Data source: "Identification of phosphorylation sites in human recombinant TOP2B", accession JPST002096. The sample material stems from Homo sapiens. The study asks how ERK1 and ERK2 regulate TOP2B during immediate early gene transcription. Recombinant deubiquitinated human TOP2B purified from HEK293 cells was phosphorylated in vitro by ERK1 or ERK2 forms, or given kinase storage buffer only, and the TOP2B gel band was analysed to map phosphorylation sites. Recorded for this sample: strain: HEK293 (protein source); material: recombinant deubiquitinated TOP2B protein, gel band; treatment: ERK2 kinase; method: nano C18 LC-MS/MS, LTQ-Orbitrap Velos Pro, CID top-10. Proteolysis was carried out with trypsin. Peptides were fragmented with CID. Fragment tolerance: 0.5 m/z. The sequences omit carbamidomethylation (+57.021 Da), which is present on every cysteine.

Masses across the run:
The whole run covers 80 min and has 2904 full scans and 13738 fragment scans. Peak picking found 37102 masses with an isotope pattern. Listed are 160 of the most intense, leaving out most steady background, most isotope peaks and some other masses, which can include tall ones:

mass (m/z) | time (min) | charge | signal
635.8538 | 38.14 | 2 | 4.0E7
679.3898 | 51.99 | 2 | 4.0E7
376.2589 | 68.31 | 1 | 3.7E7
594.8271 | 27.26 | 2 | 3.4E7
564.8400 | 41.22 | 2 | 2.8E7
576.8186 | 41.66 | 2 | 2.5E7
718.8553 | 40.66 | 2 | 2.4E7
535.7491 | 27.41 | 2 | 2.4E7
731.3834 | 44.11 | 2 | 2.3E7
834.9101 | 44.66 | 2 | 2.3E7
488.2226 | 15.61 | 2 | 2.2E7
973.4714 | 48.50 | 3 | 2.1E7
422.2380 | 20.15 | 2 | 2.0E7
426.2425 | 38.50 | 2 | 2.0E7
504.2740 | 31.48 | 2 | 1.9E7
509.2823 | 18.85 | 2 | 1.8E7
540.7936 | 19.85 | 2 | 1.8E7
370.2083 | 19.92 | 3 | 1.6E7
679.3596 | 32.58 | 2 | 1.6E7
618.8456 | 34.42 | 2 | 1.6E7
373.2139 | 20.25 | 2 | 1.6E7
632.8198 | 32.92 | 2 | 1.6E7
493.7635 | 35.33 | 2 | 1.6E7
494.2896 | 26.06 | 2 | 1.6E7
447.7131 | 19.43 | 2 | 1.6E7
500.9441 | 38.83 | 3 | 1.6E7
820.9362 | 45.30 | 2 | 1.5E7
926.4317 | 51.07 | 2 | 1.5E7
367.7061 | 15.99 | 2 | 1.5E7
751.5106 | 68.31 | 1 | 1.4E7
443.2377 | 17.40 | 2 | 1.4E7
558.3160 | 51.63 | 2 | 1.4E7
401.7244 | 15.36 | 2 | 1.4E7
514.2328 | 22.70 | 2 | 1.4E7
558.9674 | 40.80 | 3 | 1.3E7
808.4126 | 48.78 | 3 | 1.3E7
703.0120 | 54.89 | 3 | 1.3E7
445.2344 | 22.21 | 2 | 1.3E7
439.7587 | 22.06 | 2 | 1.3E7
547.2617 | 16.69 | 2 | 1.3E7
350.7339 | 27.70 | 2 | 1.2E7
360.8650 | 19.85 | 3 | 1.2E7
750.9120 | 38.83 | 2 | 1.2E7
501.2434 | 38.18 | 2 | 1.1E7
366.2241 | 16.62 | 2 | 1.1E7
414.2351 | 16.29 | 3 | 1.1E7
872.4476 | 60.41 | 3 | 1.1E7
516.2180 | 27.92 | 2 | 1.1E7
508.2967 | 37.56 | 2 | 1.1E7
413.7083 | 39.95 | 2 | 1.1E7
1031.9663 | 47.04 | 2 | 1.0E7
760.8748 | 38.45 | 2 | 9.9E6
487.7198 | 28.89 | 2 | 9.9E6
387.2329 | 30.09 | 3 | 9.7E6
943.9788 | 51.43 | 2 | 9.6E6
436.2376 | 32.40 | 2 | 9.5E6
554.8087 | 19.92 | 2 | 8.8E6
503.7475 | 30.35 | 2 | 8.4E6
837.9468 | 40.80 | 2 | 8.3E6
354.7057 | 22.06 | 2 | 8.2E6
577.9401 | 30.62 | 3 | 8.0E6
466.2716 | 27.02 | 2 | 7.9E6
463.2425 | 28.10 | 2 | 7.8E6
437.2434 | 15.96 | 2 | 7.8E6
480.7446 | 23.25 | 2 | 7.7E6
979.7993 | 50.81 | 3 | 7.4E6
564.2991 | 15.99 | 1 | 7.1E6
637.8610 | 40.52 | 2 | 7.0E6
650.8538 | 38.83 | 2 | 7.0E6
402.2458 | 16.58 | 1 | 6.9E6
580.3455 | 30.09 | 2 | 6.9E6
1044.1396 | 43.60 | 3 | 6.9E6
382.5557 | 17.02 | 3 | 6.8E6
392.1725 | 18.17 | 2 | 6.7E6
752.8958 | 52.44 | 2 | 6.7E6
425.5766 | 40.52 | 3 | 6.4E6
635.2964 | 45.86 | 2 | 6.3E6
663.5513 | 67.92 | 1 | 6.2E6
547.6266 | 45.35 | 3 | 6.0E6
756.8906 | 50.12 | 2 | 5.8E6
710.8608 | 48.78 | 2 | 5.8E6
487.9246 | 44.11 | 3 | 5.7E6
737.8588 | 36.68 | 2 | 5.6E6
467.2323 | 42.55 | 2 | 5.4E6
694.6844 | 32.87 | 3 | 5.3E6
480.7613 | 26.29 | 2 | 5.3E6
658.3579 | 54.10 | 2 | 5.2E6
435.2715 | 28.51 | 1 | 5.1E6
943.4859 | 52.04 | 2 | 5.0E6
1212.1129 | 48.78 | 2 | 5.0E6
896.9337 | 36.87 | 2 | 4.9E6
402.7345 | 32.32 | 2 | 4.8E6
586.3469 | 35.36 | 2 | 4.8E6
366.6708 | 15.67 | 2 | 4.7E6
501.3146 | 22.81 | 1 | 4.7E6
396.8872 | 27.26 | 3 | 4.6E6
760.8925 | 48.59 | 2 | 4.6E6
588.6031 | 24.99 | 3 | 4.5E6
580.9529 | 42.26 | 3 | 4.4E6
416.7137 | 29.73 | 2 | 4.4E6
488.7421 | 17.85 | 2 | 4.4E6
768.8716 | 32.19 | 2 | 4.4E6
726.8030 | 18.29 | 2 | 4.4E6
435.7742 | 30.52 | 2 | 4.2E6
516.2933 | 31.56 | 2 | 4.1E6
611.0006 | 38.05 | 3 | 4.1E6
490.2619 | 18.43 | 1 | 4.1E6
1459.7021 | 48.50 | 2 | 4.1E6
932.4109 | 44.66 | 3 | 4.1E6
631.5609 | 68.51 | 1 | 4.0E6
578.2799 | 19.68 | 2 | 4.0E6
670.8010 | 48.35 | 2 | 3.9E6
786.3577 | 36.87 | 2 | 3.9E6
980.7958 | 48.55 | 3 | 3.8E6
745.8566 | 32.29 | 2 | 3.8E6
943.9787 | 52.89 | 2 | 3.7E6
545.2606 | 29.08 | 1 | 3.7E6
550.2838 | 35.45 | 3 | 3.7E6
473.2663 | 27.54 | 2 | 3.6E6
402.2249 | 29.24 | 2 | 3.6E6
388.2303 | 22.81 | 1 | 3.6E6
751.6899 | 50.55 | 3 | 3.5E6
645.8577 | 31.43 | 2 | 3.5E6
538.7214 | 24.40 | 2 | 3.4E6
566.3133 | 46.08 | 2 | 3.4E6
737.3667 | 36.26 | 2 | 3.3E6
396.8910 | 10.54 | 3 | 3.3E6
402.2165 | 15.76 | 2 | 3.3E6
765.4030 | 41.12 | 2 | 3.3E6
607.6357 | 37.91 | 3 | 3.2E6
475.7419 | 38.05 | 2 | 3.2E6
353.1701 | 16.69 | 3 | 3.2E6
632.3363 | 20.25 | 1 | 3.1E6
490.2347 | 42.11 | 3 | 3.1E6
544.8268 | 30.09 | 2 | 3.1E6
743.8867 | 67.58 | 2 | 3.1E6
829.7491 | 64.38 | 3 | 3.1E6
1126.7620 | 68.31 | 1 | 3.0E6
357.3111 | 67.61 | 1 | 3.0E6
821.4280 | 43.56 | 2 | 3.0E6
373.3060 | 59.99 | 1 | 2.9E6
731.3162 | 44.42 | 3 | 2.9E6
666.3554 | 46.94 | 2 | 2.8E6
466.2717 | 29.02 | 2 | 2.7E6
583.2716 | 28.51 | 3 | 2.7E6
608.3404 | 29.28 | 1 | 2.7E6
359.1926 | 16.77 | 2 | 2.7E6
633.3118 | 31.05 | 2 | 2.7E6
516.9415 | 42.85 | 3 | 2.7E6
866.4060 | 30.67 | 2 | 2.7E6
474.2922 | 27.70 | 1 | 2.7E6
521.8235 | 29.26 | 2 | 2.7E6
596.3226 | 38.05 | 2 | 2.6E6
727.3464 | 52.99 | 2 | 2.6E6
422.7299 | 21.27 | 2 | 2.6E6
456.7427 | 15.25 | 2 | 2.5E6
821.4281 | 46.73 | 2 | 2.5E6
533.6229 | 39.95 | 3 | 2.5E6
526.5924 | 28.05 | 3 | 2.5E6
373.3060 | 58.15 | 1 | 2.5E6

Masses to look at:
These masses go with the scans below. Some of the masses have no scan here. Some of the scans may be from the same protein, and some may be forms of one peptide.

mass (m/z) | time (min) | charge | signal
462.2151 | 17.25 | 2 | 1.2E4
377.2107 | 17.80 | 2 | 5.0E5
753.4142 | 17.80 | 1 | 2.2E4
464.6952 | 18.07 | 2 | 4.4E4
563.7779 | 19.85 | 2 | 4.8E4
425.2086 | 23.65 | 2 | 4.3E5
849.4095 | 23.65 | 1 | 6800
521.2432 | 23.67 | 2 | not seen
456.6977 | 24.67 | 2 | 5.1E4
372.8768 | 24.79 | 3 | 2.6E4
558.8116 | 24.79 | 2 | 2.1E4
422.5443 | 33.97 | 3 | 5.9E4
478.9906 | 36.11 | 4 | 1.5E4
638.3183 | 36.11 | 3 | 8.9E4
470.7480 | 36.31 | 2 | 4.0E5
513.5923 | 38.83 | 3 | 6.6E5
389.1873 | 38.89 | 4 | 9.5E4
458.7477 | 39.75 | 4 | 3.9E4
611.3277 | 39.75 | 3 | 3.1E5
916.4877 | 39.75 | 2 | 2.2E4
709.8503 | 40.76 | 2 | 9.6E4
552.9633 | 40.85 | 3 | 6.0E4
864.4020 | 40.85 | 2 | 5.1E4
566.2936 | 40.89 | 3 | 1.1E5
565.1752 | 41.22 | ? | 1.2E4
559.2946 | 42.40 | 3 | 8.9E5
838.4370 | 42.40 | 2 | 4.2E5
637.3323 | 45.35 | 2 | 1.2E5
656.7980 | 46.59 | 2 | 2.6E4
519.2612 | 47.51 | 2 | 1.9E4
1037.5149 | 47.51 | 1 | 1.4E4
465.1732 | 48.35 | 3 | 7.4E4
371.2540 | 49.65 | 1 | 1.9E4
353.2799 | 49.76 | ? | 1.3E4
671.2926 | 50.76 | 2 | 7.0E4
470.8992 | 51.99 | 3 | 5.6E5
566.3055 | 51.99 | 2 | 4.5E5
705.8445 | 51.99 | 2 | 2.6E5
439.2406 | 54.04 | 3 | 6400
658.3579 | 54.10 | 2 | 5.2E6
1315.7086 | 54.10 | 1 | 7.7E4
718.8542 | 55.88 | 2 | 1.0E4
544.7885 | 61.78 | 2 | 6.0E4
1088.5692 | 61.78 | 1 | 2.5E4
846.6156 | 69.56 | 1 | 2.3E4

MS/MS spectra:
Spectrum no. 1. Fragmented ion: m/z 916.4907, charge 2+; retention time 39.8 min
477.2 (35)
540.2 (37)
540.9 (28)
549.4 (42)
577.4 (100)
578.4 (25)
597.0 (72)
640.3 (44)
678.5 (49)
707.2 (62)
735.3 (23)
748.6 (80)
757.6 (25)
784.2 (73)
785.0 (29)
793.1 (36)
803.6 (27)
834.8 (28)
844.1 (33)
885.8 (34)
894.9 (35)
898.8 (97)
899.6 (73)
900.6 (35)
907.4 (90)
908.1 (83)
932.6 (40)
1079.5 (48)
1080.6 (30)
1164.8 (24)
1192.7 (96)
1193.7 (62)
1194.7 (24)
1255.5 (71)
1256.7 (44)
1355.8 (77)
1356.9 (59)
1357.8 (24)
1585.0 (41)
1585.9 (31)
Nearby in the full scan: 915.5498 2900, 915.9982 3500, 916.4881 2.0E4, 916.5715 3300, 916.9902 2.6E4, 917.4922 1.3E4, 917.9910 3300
Peaks accounted for: y5 at 477.2; y6 at 640.3; y8 at 900.6; y11 at 1255.5; b5 at 577.4; b7 at 803.6; b8 at 932.6; b9 at 1079.5; b10 at 1192.7; b10(2+) at 597.0; b11 at 1355.8; b11(2+) at 678.5; b12(2+) at 707.2; b13(2+) at 757.6; b14 at 1585.0; b14(2+) at 793.1; y7-H2O at 735.3; a10 at 1164.8; prec-H2O(2+) at 907.4; b5 13C at 578.4; b9 13C at 1080.6; b10 13C at 1193.7; y11 13C at 1256.7; b11 13C at 1356.9; b14 13C at 1585.9
Call: RLHGLPEQ[+0.9840]FLYGTATK 98%

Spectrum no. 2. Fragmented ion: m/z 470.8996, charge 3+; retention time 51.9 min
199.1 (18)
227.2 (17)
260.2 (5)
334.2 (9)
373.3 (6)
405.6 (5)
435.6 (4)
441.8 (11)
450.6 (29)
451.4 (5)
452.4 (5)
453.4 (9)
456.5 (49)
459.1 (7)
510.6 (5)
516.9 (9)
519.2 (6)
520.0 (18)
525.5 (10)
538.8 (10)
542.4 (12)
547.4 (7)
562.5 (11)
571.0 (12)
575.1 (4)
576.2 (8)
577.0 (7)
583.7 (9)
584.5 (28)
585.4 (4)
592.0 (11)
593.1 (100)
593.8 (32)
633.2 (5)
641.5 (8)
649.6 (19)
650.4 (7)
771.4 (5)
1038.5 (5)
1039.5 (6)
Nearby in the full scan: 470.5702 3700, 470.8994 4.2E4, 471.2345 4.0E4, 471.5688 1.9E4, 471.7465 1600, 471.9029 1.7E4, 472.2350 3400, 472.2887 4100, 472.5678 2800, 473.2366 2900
Peaks accounted for: y2 at 260.2; y3 at 373.3; y7(2+) at 435.6; y9(2+) at 519.2; y10(2+) at 593.1; y11(2+) at 649.6; b2 at 227.2; b5 at 542.4; b6 at 641.5; b9 at 1038.5; b9(2+) at 520.0; b10(2+) at 576.2; b11(2+) at 633.2; b4-H2O at 453.4; a2 at 199.1
Call: LLFPAVDDNLLK with an iron(III) ion in place of three protons (+52.911 Da); the site is not settled 90%

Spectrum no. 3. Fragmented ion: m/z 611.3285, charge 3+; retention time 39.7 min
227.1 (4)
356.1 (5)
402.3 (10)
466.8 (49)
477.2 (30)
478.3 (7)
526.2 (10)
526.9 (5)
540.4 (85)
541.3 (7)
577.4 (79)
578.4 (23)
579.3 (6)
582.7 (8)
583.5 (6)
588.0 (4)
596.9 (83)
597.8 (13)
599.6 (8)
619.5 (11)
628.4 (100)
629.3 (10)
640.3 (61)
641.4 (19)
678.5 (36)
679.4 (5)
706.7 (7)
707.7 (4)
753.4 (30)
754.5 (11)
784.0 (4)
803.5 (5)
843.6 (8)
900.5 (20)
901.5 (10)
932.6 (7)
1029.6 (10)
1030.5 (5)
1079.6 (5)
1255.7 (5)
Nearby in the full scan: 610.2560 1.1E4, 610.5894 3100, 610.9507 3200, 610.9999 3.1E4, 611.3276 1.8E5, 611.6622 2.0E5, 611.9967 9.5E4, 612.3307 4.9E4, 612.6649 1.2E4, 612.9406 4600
The same neutral mass as scan 1, at another charge and at about the same time. Shared peaks include scan 1's b9, b10(2+), b11(2+), b12(2+), y5, y6, y8 and y11.
Peaks accounted for: y5 at 477.2; y6 at 640.3; y7 at 753.4; y8 at 900.5; y9 at 1029.6; y11 at 1255.7; y11(2+) at 628.4; b5 at 577.4; b7 at 803.5; b8 at 932.6; b8(2+) at 466.8; b9 at 1079.6; b9(2+) at 540.4; b10(2+) at 596.9; b11(2+) at 678.5; b12(2+) at 706.7; b15(2+) at 843.6; y11-H2O(2+) at 619.5; b10-H2O(2+) at 588.0; b14-H2O(2+) at 784.0; b7(2+) or y4-H2O at 402.3; y5 13C at 478.3; b5 13C at 578.4; y6 13C at 641.4; y7 13C at 754.5; y8 13C at 901.5; y9 13C at 1030.5
Call: RLHGLPEQ[+0.9840]FLYGTATK 99%

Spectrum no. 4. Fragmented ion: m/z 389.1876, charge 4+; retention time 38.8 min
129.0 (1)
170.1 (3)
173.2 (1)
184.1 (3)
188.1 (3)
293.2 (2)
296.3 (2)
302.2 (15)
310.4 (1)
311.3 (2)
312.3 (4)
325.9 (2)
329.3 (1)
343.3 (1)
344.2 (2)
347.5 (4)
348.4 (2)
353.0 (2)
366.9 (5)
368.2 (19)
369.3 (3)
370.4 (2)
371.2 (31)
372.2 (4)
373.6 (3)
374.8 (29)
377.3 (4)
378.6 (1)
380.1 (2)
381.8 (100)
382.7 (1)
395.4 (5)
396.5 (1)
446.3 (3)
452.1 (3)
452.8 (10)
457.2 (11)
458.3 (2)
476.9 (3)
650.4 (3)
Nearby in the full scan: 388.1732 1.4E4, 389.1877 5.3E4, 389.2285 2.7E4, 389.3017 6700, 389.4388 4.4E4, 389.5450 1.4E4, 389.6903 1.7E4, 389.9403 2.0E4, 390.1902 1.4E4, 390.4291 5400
Peaks accounted for: none made
Call: not identified

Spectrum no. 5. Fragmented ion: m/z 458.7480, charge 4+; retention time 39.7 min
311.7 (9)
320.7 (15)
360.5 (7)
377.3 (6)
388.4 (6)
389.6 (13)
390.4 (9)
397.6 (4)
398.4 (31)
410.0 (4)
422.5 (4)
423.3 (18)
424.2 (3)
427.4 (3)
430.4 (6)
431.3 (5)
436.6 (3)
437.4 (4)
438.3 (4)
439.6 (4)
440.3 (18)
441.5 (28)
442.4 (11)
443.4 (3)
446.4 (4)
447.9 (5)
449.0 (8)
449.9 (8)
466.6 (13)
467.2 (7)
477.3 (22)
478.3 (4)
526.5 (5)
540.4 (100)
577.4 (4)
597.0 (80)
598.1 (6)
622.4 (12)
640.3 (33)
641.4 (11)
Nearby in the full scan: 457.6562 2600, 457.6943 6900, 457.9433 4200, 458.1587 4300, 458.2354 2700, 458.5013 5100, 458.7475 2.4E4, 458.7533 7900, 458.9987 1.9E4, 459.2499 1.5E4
The same neutral mass as scan 3, in a different charge state and at about the same time. The peaks in common include that scan's b5, b9(2+), b10(2+), y5 and y6.
Peaks accounted for: y5 at 477.3; y6 at 640.3; y6(2+) at 320.7; b5 at 577.4; b9(2+) at 540.4; b10(2+) at 597.0; b10(3+) at 398.4; y6-H2O at 622.4; y5 13C at 478.3; y6 13C at 641.4
Call: RLHGLPEQ[+0.9840]FLYGTATK 80%

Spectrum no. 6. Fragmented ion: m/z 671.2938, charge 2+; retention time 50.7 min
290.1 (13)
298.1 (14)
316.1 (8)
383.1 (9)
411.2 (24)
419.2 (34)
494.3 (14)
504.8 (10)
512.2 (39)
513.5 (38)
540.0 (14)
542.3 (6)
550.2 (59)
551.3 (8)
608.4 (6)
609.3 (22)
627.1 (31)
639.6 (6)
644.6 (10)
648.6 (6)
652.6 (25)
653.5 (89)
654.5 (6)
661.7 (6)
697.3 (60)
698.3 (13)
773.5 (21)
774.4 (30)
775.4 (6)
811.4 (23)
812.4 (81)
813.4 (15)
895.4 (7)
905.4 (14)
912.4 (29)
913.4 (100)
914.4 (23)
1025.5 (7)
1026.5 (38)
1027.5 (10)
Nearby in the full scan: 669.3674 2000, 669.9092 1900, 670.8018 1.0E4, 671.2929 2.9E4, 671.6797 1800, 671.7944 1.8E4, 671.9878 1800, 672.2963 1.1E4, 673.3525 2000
Peaks accounted for: y2 at 290.1; y3 at 419.2; y4 at 550.2; y5 at 697.3; y6 at 812.4; y7 at 913.4; y8 at 1026.5; b2 at 316.1; y7-H2O at 895.4; y8-H2O(2+) at 504.8; b2-H2O at 298.1; b3-H2O at 411.2; b4-H2O at 512.2; b6-H2O at 774.4; b7-H2O at 905.4; y4 13C at 551.3; y5 13C at 698.3; y6 13C at 813.4; y7 13C at 914.4; y8 13C at 1027.5
Call: EWLTN[+0.9840]FMEDR 98%

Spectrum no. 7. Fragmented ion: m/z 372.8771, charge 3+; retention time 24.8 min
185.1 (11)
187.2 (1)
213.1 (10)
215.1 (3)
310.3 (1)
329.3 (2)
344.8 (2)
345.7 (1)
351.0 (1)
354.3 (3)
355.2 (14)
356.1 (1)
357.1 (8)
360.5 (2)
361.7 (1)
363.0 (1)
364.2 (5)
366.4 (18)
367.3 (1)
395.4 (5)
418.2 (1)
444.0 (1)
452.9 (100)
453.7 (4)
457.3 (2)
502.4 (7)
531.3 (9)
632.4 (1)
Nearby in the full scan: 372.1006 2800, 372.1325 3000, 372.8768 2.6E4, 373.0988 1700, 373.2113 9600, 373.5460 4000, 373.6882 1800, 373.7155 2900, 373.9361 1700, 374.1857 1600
Peaks accounted for: y7(2+) at 395.4; y8(2+) at 452.9; y9(2+) at 502.4; b2 at 213.1; a2 at 185.1
Call: LVDGFKPGQR 99%

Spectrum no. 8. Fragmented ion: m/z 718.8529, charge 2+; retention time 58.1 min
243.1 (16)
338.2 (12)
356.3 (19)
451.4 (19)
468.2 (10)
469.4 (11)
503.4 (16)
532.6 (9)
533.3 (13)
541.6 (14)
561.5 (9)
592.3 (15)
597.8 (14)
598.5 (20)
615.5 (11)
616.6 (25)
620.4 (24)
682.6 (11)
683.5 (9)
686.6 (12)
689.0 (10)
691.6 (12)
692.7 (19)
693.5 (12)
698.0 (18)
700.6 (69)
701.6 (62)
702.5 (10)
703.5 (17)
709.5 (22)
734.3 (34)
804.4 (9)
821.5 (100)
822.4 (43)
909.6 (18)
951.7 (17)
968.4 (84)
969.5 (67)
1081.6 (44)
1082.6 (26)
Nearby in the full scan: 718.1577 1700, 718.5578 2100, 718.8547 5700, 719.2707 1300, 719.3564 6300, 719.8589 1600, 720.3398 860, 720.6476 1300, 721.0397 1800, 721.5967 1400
Peaks accounted for: y4 at 533.3; y5 at 620.4; y6 at 734.3; y7 at 821.5; y8 at 968.4; y9 at 1081.6; y10(2+) at 597.8; b2 at 243.1; b3 at 356.3; b4 at 469.4; b5 at 616.6; b6 at 703.5; y7-NH3 at 804.4; b3-H2O at 338.2; b4-H2O at 451.4; b5-H2O at 598.5; y7 13C at 822.4; y8 13C at 969.5; y9 13C at 1082.6
Call: ELILFSNSDNER 99%

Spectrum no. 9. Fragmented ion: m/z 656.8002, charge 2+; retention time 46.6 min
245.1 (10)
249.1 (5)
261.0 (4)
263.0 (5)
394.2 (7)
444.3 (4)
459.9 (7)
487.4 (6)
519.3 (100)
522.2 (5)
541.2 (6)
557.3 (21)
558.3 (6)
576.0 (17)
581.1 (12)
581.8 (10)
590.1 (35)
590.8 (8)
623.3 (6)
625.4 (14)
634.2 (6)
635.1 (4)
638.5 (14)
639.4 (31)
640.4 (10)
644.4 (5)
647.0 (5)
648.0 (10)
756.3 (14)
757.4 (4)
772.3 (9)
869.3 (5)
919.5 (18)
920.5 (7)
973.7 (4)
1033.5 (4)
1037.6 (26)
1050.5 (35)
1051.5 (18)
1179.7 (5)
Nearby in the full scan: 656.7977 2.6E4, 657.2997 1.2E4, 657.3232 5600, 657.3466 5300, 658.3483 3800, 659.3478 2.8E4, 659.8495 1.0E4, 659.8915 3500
Peaks accounted for: y2 at 263.0; y3 at 394.2; y4 at 541.2; y6 at 756.3; y7 at 869.3; b3 at 444.3; b4 at 557.3; b6 at 772.3; b7 at 919.5; b8 at 1050.5; b9 at 1179.7; b9(2+) at 590.1; y2-H2O at 245.1; b8-NH3 at 1033.5; prec-H2O(2+) at 648.0; b4 13C at 558.3; y6 13C at 757.4; b7 13C at 920.5; b8 13C at 1051.5
Call: KEWLTNFMED 99%

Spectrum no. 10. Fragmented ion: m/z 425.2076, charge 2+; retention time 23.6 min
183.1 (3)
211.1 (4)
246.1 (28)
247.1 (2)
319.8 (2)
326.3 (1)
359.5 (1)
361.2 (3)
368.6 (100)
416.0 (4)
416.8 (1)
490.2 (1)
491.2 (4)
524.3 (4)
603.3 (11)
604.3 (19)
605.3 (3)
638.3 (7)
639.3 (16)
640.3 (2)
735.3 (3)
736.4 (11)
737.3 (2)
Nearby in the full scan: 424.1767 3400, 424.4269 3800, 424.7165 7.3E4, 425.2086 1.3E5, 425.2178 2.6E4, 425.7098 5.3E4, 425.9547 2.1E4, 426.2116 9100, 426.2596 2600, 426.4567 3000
Peaks accounted for: y2 at 246.1; y3 at 361.2; y4 at 524.3; y5 at 639.3; y6 at 736.4; y6(2+) at 368.6; b2 at 211.1; b5 at 604.3; a2 at 183.1; b5 13C at 605.3; y5 13C at 640.3; y6 13C at 737.3
Call: LPN[+0.9840]YDAR 99%

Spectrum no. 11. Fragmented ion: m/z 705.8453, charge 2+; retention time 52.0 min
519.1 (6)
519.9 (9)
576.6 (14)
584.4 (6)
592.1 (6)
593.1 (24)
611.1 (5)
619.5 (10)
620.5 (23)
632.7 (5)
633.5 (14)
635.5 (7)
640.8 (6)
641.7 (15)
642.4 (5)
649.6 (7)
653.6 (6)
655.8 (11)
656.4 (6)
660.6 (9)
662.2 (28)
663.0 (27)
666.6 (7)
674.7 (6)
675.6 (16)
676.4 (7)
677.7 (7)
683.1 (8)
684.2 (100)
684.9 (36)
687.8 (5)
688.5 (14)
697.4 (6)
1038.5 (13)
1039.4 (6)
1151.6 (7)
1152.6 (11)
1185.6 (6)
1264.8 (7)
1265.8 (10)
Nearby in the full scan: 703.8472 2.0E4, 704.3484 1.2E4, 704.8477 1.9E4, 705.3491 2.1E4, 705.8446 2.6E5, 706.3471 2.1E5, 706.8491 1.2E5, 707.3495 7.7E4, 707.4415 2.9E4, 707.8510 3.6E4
Peaks accounted for: y10(2+) at 593.1; y11(2+) at 649.6; b6 at 641.7; b9 at 1038.5; b10 at 1151.6; b11 at 1264.8; b9 13C at 1039.4
Call: LLFPAVDDNLLK plus an iron(III) ion in place of three protons (+52.911 Da), site not determined 40%

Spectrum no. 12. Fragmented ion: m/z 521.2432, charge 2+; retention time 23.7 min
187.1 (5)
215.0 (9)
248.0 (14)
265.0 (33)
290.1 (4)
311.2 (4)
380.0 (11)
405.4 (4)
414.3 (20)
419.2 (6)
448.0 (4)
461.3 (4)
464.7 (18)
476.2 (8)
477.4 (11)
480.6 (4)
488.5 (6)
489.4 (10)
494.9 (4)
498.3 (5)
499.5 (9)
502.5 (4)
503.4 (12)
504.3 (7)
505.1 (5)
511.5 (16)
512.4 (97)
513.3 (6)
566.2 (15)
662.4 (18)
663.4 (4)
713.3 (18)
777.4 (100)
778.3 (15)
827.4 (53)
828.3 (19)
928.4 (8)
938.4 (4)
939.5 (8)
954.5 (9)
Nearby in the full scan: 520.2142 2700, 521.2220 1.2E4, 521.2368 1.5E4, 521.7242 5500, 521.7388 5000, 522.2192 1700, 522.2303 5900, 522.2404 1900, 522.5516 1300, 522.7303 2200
Peaks accounted for: y2 at 290.1; y3 at 419.2; y4 at 566.2; y5 at 713.3; y6 at 827.4; y6(2+) at 414.3; y7 at 928.4; y7(2+) at 464.7; b2 at 215.0; b4 at 476.2; b3-H2O at 311.2; a2 at 187.1; prec-H2O(2+) at 512.4; y6 13C at 828.3
Call: LTNFM[+15.9949]EDR 90%

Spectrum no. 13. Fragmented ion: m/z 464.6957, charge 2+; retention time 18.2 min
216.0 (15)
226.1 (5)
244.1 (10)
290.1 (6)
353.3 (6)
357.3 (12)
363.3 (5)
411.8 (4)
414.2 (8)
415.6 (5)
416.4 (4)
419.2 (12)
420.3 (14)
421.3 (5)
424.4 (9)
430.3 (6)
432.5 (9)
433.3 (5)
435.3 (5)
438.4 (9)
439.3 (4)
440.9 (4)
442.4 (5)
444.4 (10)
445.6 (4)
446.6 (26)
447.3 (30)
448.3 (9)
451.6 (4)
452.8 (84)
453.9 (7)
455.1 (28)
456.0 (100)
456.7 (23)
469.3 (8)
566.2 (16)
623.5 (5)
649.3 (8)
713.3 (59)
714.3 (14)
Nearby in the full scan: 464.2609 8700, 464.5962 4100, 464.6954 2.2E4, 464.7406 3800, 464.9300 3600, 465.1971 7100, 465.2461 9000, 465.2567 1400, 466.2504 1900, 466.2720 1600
Relative to scan 12, this peptide measures about 113.10 Da lighter. The peaks in common include that scan's y2, y3, y4, y5 and y6(2+). Moved by the same mass: that scan's b4 to 363.3 (b3 here).
Peaks accounted for: y2 at 290.1; y3 at 419.2; y4 at 566.2; y5 at 713.3; y5(2+) at 357.3; y6(2+) at 414.2; b2 at 216.0; b3 at 363.3; prec-H2O(2+) at 456.0; y5 13C at 714.3
Call: TNFM[+15.9949]EDR 99%

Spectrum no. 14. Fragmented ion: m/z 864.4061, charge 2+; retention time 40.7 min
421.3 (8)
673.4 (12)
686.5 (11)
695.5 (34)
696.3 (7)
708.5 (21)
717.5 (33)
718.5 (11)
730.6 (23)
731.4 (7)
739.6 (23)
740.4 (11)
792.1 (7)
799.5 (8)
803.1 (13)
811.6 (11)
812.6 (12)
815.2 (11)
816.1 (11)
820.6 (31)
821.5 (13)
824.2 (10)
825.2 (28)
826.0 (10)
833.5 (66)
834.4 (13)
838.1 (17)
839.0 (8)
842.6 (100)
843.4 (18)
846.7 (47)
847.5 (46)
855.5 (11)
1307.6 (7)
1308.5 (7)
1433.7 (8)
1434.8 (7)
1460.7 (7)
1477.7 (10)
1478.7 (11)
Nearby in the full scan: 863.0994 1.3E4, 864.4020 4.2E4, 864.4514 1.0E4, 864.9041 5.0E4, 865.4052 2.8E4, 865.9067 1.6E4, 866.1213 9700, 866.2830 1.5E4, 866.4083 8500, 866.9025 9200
Peaks accounted for: none made
Call: no peptide assigned

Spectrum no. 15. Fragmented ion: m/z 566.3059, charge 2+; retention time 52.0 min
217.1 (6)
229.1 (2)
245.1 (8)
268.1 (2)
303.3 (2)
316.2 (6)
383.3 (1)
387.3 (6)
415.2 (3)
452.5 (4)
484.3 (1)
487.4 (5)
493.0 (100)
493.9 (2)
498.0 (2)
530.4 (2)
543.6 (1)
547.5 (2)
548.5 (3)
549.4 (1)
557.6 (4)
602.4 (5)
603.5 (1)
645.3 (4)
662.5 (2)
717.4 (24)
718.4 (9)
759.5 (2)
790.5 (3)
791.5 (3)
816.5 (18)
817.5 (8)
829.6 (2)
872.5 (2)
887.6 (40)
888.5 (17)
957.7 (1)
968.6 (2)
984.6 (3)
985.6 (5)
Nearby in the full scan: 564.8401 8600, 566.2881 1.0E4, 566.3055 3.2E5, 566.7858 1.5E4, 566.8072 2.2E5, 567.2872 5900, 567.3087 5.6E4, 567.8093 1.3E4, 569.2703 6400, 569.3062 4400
Peaks accounted for: y4 at 487.4; y5 at 602.4; y6 at 717.4; y7 at 816.5; y8 at 887.6; y9 at 984.6; y9(2+) at 493.0; b2 at 245.1; b3 at 316.2; b4 at 415.2; b5 at 530.4; b6 at 645.3; b8 at 872.5; b9 at 985.6; a2 at 217.1; a4 at 387.3; y5 13C at 603.5; y6 13C at 718.4; y7 13C at 817.5; y8 13C at 888.5
Call: FPAVDDNLLK 99%

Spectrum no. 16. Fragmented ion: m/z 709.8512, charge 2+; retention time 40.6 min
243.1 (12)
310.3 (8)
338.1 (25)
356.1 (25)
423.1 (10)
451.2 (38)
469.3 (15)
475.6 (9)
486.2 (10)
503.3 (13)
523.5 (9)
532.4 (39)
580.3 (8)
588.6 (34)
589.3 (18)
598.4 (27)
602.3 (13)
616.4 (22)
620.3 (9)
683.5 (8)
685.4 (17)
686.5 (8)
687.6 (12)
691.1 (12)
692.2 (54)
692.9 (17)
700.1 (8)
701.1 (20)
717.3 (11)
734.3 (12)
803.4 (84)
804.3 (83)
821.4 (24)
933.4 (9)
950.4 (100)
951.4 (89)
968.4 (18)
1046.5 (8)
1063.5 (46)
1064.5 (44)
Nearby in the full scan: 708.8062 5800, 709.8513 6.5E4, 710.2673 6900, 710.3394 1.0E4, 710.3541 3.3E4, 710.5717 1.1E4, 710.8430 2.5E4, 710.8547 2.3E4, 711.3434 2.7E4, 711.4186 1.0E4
Against scan 8, the neutral mass is about 18.00 Da lighter. Shared peaks include that scan's b2, b3, b4, b5, y5 and y6. Moved by the same mass: that scan's b6 to 685.4, y7 to 803.4, y8 to 950.4, y9 to 1063.5.
Peaks accounted for: y5 at 620.3; y6 at 734.3; y7 at 803.4; y8 at 950.4; y9 at 1063.5; y9(2+) at 532.4; b2 at 243.1; b3 at 356.1; b4 at 469.3; b5 at 616.4; b6 at 685.4; y5-H2O at 602.3; y6-NH3 at 717.3; y8-NH3 at 933.4; y9-NH3 at 1046.5; b3-H2O at 338.1; b4-H2O at 451.2; b5-H2O at 598.4; prec-H2O(2+) at 701.1; b6 13C at 686.5
Call: ELILFS[-18.0106]NSDNER 65% or ELILFSNSD[-18.0106]NER 10% or ELILFSNSDNE[-18.0106]R 5% or ELILFSNS[-18.0106]DNER 5%
The peaks do not settle the modification site.

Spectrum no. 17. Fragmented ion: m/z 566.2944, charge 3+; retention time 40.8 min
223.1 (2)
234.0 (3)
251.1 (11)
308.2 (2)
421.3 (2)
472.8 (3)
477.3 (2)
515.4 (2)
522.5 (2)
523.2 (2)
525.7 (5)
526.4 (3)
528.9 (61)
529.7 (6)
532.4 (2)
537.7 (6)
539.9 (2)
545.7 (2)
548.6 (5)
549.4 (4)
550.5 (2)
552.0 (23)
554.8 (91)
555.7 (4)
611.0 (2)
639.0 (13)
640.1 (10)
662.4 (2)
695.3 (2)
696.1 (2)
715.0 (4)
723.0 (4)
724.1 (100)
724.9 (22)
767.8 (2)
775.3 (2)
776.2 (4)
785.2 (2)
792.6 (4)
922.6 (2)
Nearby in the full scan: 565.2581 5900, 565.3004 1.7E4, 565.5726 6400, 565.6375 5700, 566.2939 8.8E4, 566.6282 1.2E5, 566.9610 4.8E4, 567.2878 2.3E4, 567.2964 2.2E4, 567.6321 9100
Peaks accounted for: none made
Call: no reliable match

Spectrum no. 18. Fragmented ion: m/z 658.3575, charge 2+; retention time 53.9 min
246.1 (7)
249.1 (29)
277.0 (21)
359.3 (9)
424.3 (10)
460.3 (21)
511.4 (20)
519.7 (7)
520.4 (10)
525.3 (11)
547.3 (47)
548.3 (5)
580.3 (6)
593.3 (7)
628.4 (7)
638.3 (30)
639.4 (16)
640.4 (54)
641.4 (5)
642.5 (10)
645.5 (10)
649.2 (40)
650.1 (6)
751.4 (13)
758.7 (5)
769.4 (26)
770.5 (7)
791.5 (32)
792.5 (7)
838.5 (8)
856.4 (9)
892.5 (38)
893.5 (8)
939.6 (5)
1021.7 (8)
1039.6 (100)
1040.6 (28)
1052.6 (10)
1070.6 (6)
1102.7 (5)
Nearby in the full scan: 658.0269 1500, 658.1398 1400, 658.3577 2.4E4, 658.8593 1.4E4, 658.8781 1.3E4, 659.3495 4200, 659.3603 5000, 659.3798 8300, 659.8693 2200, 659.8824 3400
Peaks accounted for: y2 at 246.1; y3 at 359.3; y4 at 460.3; y5 at 547.3; y7 at 791.5; y8 at 892.5; y9 at 1039.6; y9(2+) at 520.4; b2 at 277.0; b3 at 424.3; b4 at 525.3; b6 at 769.4; b7 at 856.4; b9 at 1070.6; y6-H2O at 642.5; y9-H2O(2+) at 511.4; b5-H2O at 638.3; b6-H2O at 751.4; b7-H2O at 838.5; b9-H2O at 1052.6; a2 at 249.1; a5 at 628.4; prec-H2O(2+) at 649.2; y5 13C at 548.3; b5-H2O 13C at 639.4; b6 13C at 770.5; y7 13C at 792.5; y8 13C at 893.5; y9 13C at 1040.6
Call: YIFTMLSTLAR 99%

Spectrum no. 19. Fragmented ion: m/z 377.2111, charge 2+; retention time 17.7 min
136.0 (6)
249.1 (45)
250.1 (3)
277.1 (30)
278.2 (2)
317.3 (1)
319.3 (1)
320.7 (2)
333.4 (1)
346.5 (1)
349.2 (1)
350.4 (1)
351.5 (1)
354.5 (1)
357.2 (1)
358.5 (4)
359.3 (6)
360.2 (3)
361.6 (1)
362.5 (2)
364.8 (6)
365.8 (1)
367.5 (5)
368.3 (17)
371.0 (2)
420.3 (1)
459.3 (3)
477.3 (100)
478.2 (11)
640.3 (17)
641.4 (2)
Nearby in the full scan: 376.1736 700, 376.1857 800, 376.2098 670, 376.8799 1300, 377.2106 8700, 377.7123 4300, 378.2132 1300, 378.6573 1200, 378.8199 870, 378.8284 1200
Relative to scan 1, the neutral mass is about 1078.56 Da lighter. Recurring here: that scan's y5 and y6. Moved by the same mass: that scan's b11 to 277.1 (b2 here).
Peaks accounted for: y5 at 477.3; y6 at 640.3; b2 at 277.1; y5-H2O at 459.3; a2 at 249.1; prec-H2O(2+) at 368.3; imm. Y at 136.0; y5 13C at 478.2; y6 13C at 641.4
Call: LYGTATK 98%

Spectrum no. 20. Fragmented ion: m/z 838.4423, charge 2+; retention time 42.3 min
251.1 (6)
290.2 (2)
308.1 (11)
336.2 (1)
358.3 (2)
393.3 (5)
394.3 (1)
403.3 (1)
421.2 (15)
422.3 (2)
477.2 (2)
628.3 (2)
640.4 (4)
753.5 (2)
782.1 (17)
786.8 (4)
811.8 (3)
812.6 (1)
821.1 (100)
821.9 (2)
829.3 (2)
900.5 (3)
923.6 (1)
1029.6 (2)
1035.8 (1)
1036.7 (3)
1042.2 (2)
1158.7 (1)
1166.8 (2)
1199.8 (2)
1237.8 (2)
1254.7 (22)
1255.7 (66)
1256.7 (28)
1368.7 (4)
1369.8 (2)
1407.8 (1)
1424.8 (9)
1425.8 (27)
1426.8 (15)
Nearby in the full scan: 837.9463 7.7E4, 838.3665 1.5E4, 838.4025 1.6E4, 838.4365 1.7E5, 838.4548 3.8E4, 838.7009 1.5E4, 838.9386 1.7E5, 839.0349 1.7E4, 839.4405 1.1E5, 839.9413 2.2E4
Relative to scan 3, this peptide measures about 156.09 Da lighter. Shared peaks include that scan's y5, y6, y8, y11 and y11(2+). Shifted by that mass: scan 3's b5 to 421.2 (b4 here).
Peaks accounted for: y5 at 477.2; y6 at 640.4; y8 at 900.5; y11 at 1255.7; y11(2+) at 628.3; y12 at 1368.7; y13 at 1425.8; y14(2+) at 782.1; b2 at 251.1; b3 at 308.1; b4 at 421.2; b9 at 1036.7; b11 at 1256.7; y11-H2O at 1237.8; b3-H2O at 290.2; a4 at 393.3; prec-H2O(2+) at 829.3; b4 13C at 422.3; y12 13C at 1369.8; y13 13C at 1426.8
Call: LHGLPEQ[+0.9840]FLYGTATK 99%

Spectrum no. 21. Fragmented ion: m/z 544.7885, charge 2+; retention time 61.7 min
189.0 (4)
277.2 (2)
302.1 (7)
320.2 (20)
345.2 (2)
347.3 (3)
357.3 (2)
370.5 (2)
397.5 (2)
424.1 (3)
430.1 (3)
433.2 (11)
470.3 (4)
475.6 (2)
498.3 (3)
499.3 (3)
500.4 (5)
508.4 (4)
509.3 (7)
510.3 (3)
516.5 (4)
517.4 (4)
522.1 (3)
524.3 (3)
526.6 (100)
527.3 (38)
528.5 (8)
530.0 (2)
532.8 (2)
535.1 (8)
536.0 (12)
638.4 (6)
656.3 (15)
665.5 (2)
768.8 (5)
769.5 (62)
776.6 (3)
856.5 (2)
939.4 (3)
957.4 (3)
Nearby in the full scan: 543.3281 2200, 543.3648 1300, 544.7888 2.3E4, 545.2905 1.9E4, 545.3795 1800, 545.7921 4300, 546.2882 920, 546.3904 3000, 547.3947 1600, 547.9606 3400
Compared with scan 18, this peptide measures about 227.14 Da lighter. Shared peaks include scan 18's b2, b3, b6 and b7. Moved by the same mass: scan 18's y5 to 320.2 (y3 here), y8 to 665.5 (y6 here).
Peaks accounted for: y3 at 320.2; y4 at 433.2; y6 at 665.5; b2 at 277.2; b3 at 424.1; b5 at 656.3; b6 at 769.5; b7 at 856.5; b8 at 957.4; y3-H2O at 302.1; b5-H2O at 638.4; b8-H2O at 939.4; prec-H2O(2+) at 536.0
Call: YIFTMLSTL 99%

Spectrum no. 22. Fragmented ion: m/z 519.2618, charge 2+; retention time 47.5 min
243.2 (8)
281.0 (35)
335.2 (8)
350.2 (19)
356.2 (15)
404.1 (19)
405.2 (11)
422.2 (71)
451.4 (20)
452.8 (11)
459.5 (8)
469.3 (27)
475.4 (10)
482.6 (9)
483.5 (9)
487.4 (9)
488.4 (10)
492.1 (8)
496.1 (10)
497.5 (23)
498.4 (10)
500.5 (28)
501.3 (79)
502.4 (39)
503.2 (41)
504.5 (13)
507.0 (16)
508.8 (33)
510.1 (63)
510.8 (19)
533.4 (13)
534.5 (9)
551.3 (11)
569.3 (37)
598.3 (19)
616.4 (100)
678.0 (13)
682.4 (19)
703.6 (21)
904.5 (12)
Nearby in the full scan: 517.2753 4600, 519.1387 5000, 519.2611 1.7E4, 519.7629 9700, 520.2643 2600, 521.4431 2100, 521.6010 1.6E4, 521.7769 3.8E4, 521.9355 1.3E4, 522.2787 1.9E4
Relative to scan 8, this peptide measures about 399.18 Da lighter. Shared peaks include that scan's b2, b3, b4, b5 and b6. Moved by the same mass: scan 8's y6 to 335.2 (y3 here), y7 to 422.2 (y4 here), y8 to 569.3 (y5 here), y9 to 682.4 (y6 here).
Peaks accounted for: y3 at 335.2; y4 at 422.2; y5 at 569.3; y6 at 682.4; b2 at 243.2; b3 at 356.2; b4 at 469.3; b5 at 616.4; b6 at 703.6; b8 at 904.5; y4-H2O at 404.1; y5-H2O at 551.3; b4-H2O at 451.4; b5-H2O at 598.3; prec-H2O(2+) at 510.1
Call: ELILFSNSD 99%

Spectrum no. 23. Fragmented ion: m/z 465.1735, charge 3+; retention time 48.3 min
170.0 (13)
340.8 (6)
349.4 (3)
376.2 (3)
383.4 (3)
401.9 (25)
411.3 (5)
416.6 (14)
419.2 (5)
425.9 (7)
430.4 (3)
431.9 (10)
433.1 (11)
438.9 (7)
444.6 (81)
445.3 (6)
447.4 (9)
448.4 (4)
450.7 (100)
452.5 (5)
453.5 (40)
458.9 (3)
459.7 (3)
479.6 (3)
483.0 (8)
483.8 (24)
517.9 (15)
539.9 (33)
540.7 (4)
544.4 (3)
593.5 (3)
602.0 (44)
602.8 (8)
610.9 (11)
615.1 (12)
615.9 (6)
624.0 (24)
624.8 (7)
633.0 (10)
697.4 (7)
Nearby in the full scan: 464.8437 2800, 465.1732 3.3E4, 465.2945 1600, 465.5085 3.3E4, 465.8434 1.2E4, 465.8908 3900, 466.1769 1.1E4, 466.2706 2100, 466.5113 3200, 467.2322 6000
Peaks accounted for: none made
Call: unknown

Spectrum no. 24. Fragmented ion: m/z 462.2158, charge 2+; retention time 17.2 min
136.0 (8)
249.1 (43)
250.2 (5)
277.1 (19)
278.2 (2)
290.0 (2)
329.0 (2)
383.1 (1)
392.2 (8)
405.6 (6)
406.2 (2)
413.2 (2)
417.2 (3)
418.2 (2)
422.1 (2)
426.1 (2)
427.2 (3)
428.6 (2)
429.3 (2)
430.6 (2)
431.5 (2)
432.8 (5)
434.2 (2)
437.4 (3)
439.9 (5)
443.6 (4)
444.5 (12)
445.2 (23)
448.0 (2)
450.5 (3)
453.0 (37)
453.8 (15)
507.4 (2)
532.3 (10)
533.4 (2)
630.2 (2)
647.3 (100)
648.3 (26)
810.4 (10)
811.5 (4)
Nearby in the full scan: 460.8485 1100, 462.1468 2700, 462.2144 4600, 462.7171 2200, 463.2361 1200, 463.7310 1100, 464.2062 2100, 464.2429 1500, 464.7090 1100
Peaks accounted for: y3 at 417.2; y4 at 532.3; y5 at 647.3; y6 at 810.4; y6(2+) at 405.6; b2 at 277.1; b3 at 392.2; b4 at 507.4; a2 at 249.1; prec-H2O(2+) at 453.0; imm. Y at 136.0; y4 13C at 533.4; y5 13C at 648.3; y6 13C at 811.5
Call: LYDDNQR 95%

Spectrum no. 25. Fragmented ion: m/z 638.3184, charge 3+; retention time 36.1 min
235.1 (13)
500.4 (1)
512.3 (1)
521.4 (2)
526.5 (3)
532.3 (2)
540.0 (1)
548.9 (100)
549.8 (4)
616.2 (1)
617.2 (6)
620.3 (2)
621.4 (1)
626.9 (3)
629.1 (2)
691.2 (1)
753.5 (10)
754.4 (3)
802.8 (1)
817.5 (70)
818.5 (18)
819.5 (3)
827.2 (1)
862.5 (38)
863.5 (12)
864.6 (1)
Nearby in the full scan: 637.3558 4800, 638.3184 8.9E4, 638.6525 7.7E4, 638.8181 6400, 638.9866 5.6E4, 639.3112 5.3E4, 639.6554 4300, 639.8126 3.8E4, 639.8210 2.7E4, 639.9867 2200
Peaks accounted for: y7 at 862.5; y9(2+) at 548.9; b7 at 817.5; b9(2+) at 526.5; b7 13C at 818.5; y7 13C at 863.5
Call: RM[+15.9949]LDGLDPHPMLPNYK 90%

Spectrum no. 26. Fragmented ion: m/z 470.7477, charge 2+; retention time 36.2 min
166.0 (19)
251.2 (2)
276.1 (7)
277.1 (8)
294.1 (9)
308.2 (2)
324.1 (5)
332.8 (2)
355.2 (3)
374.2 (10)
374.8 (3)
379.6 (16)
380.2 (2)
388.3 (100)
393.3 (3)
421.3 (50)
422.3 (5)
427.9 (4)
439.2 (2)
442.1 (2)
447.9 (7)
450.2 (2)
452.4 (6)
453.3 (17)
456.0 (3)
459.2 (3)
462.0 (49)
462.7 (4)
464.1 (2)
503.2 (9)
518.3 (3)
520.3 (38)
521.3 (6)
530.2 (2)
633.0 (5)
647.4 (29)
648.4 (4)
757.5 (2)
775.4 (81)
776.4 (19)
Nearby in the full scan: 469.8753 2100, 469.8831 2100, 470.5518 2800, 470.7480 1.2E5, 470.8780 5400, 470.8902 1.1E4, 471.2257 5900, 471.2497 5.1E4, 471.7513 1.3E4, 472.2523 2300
Compared with scan 20, this peptide measures about 735.39 Da lighter. Shared peaks include scan 20's b2, b3 and b4. Shifted by that mass: that scan's y11 to 520.3 (y4 here).
Peaks accounted for: y1 at 166.0; y2 at 294.1; y4 at 520.3; b2 at 251.2; b3 at 308.2; b4 at 421.3; b5 at 518.3; b6 at 647.4; b7 at 775.4; b7(2+) at 388.3; y2-H2O at 276.1; y2-NH3 at 277.1; y4-NH3 at 503.2; a4 at 393.3; prec-H2O(2+) at 462.0; b4 13C at 422.3; y4 13C at 521.3; b6 13C at 648.4; b7 13C at 776.4
Call: LHGLPEQF 99%

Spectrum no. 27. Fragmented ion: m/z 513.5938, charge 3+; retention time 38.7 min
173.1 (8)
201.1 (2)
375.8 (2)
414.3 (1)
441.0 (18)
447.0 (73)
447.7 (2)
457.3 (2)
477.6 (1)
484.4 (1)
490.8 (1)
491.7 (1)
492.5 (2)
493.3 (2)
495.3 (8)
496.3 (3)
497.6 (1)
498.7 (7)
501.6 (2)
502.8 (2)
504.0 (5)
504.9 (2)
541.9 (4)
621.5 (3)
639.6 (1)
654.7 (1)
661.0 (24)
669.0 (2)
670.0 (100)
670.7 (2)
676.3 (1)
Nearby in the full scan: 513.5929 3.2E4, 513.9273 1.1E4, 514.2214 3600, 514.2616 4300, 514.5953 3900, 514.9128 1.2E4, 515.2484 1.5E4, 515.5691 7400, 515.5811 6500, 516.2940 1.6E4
Peaks accounted for: y11(2+) at 621.5; y12(2+) at 670.0; y12(3+) at 447.0; b2 at 201.1; b10(2+) at 541.9; y12-H2O(2+) at 661.0; y12-H2O(3+) at 441.0; a2 at 173.1
Call: SIPSLVDGFKPGQR with a calcium ion in place of two protons (+37.947 Da); the site is not settled 40%

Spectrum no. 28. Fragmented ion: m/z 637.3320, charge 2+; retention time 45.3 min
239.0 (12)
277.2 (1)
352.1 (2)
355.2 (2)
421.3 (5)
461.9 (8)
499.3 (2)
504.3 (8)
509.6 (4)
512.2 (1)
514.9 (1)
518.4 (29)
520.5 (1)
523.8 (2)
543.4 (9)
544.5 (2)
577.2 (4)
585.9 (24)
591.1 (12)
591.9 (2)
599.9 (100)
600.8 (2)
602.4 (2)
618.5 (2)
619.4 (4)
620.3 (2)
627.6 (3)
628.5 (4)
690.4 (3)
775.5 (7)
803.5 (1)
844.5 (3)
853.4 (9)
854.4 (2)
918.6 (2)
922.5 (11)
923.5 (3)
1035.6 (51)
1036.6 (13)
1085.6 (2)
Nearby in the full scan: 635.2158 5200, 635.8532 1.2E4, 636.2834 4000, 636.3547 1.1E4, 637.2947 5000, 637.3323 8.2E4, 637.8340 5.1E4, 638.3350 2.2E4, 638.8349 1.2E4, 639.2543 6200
Compared with scan 26, this peptide measures about 333.17 Da heavier. The peaks in common include that scan's b4, b5 and b7. Shifted by that mass: scan 26's y1 to 499.3 (y4 here), y4 to 853.4 (y7 here).
Peaks accounted for: y2 at 239.0; y4 at 499.3; y7 at 853.4; b4 at 421.3; b5 at 518.4; b7 at 775.5; b8 at 922.5; b8(2+) at 461.9; b9 at 1035.6; b10(2+) at 599.9; a6 at 619.4; prec-H2O(2+) at 628.5; y7 13C at 854.4; b8 13C at 923.5; b9 13C at 1036.6
Call: LHGLPEQFLYG 99%

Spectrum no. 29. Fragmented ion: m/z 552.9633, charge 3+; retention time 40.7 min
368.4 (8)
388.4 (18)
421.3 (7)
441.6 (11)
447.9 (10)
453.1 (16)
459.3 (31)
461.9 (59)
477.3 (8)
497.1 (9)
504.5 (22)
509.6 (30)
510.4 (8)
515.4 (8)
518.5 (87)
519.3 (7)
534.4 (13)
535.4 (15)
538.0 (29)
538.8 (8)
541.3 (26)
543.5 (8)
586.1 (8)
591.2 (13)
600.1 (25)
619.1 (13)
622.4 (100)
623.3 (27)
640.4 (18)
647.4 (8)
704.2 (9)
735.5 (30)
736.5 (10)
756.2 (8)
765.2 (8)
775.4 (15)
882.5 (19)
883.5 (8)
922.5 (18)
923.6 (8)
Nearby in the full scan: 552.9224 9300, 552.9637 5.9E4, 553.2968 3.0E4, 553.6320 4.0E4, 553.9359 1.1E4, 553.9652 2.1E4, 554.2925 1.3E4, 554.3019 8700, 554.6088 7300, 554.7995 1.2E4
Peaks accounted for: y5 at 459.3; y6 at 622.4; y7 at 735.5; y7(2+) at 368.4; y8 at 882.5; y8(2+) at 441.6; y11(2+) at 619.1; y13(2+) at 704.2; y14(3+) at 515.4; b4 at 421.3; b6 at 647.4; b7 at 775.4; b7(2+) at 388.4; b8 at 922.5; b8(2+) at 461.9; b9(2+) at 518.5; b10(2+) at 600.1; b14(2+) at 756.2; y6 13C at 623.3; y7 13C at 736.5; y8 13C at 883.5; b8 13C at 923.6
Call: LHGLPEQFLYGTAT[-18.0106]K 45% or LHGLPEQFLYGT[-18.0106]ATK 40%
The peaks do not settle the modification site.

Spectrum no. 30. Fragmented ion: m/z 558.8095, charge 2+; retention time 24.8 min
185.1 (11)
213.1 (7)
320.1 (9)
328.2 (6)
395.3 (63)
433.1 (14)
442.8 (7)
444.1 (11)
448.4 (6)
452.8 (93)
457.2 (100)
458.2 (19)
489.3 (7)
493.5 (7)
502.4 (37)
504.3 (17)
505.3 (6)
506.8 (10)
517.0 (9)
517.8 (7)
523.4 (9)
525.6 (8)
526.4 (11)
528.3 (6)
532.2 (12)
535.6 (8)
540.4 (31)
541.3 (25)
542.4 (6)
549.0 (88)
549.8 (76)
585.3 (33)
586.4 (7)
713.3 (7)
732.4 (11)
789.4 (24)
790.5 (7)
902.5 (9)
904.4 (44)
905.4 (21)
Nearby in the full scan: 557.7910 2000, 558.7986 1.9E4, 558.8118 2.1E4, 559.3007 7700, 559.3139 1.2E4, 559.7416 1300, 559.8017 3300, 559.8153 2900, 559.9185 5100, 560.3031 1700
Same neutral mass as scan 7, in a different charge state and at about the same time. Recurring here: that scan's b2, y7(2+), y8(2+) and y9(2+).
Peaks accounted for: y4 at 457.2; y5 at 585.3; y6 at 732.4; y7 at 789.4; y7(2+) at 395.3; y8 at 904.4; y8(2+) at 452.8; y9(2+) at 502.4; b2 at 213.1; b3 at 328.2; b5 at 532.2; a2 at 185.1; a5 at 504.3; y4 13C at 458.2; y5 13C at 586.4; y7 13C at 790.5; y8 13C at 905.4
Call: LVDGFKPGQR 99%

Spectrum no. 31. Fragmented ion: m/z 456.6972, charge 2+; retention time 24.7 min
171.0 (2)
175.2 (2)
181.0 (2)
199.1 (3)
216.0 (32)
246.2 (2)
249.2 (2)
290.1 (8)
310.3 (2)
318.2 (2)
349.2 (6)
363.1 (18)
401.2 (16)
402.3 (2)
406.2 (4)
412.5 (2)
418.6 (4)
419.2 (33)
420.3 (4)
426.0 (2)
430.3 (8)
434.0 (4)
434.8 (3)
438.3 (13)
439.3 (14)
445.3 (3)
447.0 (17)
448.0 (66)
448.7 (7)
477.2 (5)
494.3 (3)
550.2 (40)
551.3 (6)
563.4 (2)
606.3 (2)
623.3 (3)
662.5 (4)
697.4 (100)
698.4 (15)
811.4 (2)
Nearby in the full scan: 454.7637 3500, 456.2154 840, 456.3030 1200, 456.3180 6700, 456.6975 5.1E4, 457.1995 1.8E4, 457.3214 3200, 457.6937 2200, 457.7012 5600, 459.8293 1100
Against scan 13, this peptide measures about 16.00 Da lighter. Recurring here: scan 13's b2, b3, y2 and y3. Shifted by that mass, divided by the ion's charge: that scan's y4 to 550.2, y5 to 697.4, y5(2+) to 349.2, y6(2+) to 406.2.
Peaks accounted for: y1 at 175.2; y2 at 290.1; y3 at 419.2; y4 at 550.2; y5 at 697.4; y5(2+) at 349.2; y6(2+) at 406.2; b2 at 216.0; b3 at 363.1; b4 at 494.3; b5 at 623.3; y3-H2O at 401.2; b2-NH3 at 199.1; b4-NH3 at 477.2; b5-NH3 at 606.3; prec-H2O(2+) at 448.0; y3 13C at 420.3; y4 13C at 551.3; y5 13C at 698.4
Call: TNFMEDR 99%

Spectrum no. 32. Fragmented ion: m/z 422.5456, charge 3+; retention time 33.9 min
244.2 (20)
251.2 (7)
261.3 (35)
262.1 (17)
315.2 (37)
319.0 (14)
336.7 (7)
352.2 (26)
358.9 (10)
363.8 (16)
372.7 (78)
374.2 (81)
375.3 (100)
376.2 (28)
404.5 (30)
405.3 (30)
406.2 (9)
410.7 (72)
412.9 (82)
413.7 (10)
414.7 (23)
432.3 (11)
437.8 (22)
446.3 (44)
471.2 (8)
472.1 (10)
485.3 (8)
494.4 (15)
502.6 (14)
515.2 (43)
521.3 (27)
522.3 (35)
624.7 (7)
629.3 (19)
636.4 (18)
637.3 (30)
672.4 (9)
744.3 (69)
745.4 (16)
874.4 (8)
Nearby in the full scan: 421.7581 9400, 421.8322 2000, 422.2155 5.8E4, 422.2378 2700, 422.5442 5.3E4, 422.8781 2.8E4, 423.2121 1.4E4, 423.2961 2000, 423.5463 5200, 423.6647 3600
Peaks accounted for: y2 at 262.1; y3 at 375.3; y4 at 522.3; y5 at 637.3; y5(2+) at 319.0; b2 at 251.2; b3 at 352.2; b4 at 515.2; b5 at 629.3; b5(2+) at 315.2; b6 at 744.3; b6(2+) at 372.7; b7(2+) at 446.3; y2-H2O at 244.2; b6-H2O(2+) at 363.8; b7-NH3 at 874.4; b6 13C at 745.4
Call: HLTYNDFIN[+0.9840]K 95%

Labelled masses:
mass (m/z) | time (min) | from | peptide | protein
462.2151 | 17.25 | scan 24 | LYDDNQR | TOP2B (or a close relative)
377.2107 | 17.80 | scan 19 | LYGTATK | TOP2B
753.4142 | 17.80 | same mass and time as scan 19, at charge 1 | LYGTATK | TOP2B
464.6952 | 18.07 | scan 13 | TNFM[+15.9949]EDR | TOP2B (or a close relative)
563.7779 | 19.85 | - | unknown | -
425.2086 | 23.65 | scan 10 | LPN[+0.9840]YDAR | TOP2B
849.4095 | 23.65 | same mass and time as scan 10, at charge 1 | LPN[+0.9840]YDAR | TOP2B
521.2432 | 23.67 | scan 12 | LTNFM[+15.9949]EDR | TOP2B (or a close relative)
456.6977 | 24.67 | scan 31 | TNFMEDR | TOP2B (or a close relative)
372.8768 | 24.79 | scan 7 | LVDGFKPGQR | TOP2B
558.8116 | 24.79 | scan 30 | LVDGFKPGQR | TOP2B
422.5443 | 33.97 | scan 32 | HLTYNDFIN[+0.9840]K | TOP2B
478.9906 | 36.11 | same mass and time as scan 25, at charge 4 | RM[+15.9949]LDGLDPHPMLPNYK | TOP2B
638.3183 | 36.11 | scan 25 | RM[+15.9949]LDGLDPHPMLPNYK | TOP2B
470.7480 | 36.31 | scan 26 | LHGLPEQF | TOP2B
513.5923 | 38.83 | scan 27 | SIPSLVDGFKPGQR and a calcium ion in place of two protons (+37.947 Da), position not fixed by the fragments (only a guess) | TOP2B, if the peptide is right
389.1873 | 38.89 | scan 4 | unknown | -
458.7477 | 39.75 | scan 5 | RLHGLPEQ[+0.9840]FLYGTATK (uncertain) | TOP2B, if the peptide is right
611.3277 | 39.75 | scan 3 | RLHGLPEQ[+0.9840]FLYGTATK | TOP2B
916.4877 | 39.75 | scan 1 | RLHGLPEQ[+0.9840]FLYGTATK | TOP2B
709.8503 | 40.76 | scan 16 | ELILFS[-18.0106]NSDNER (site uncertain) | TOP2B (or a close relative)
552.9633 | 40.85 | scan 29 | LHGLPEQFLYGTAT[-18.0106]K (site uncertain) | TOP2B
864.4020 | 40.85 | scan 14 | unknown | -
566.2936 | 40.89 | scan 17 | unknown | -
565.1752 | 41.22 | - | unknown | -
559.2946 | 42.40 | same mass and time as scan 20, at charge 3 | LHGLPEQ[+0.9840]FLYGTATK | TOP2B
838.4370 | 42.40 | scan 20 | LHGLPEQ[+0.9840]FLYGTATK | TOP2B
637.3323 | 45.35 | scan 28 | LHGLPEQFLYG | TOP2B
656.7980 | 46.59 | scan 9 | KEWLTNFMED | TOP2B (or a close relative)
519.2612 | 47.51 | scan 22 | ELILFSNSD | TOP2B (or a close relative)
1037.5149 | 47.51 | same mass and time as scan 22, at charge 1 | ELILFSNSD | TOP2B (or a close relative)
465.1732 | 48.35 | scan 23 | unknown | -
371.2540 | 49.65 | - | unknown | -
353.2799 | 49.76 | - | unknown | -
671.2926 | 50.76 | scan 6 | EWLTN[+0.9840]FMEDR | TOP2B (or a close relative)
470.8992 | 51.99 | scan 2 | LLFPAVDDNLLK with an iron(III) ion in place of three protons (+52.911 Da); the site is not settled | TOP2B
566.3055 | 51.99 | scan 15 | FPAVDDNLLK | TOP2B
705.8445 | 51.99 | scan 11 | LLFPAVDDNLLK + an iron(III) ion in place of three protons (+52.911 Da) (site open) (only a guess) | TOP2B, if the peptide is right
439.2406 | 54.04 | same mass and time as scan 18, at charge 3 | YIFTMLSTLAR | TOP2B
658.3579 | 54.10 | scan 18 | YIFTMLSTLAR | TOP2B
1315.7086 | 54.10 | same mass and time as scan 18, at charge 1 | YIFTMLSTLAR | TOP2B
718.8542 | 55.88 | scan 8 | ELILFSNSDNER | TOP2B (or a close relative)
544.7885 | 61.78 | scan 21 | YIFTMLSTL | TOP2B
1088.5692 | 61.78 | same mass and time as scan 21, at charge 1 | YIFTMLSTL | TOP2B
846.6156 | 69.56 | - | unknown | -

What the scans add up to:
- Scans 1, 2, 3, 6, 7, 8, 9, 10, 12, 13, 15, 16, 18, 19, 20, 21, 22, 24, 25, 26, 28, 29, 30, 31 and 32: 20 peptides of DNA topoisomerase 2-beta (TOP2B, Q02880). These scans cover residues 683-693, 697-734, 739-748, 826-848, 850-856, 885-891 and 899-914 of its 1626 residues. 7 of the peptides could also come from a close relative. Scans 5, 11 and 27 may belong here too.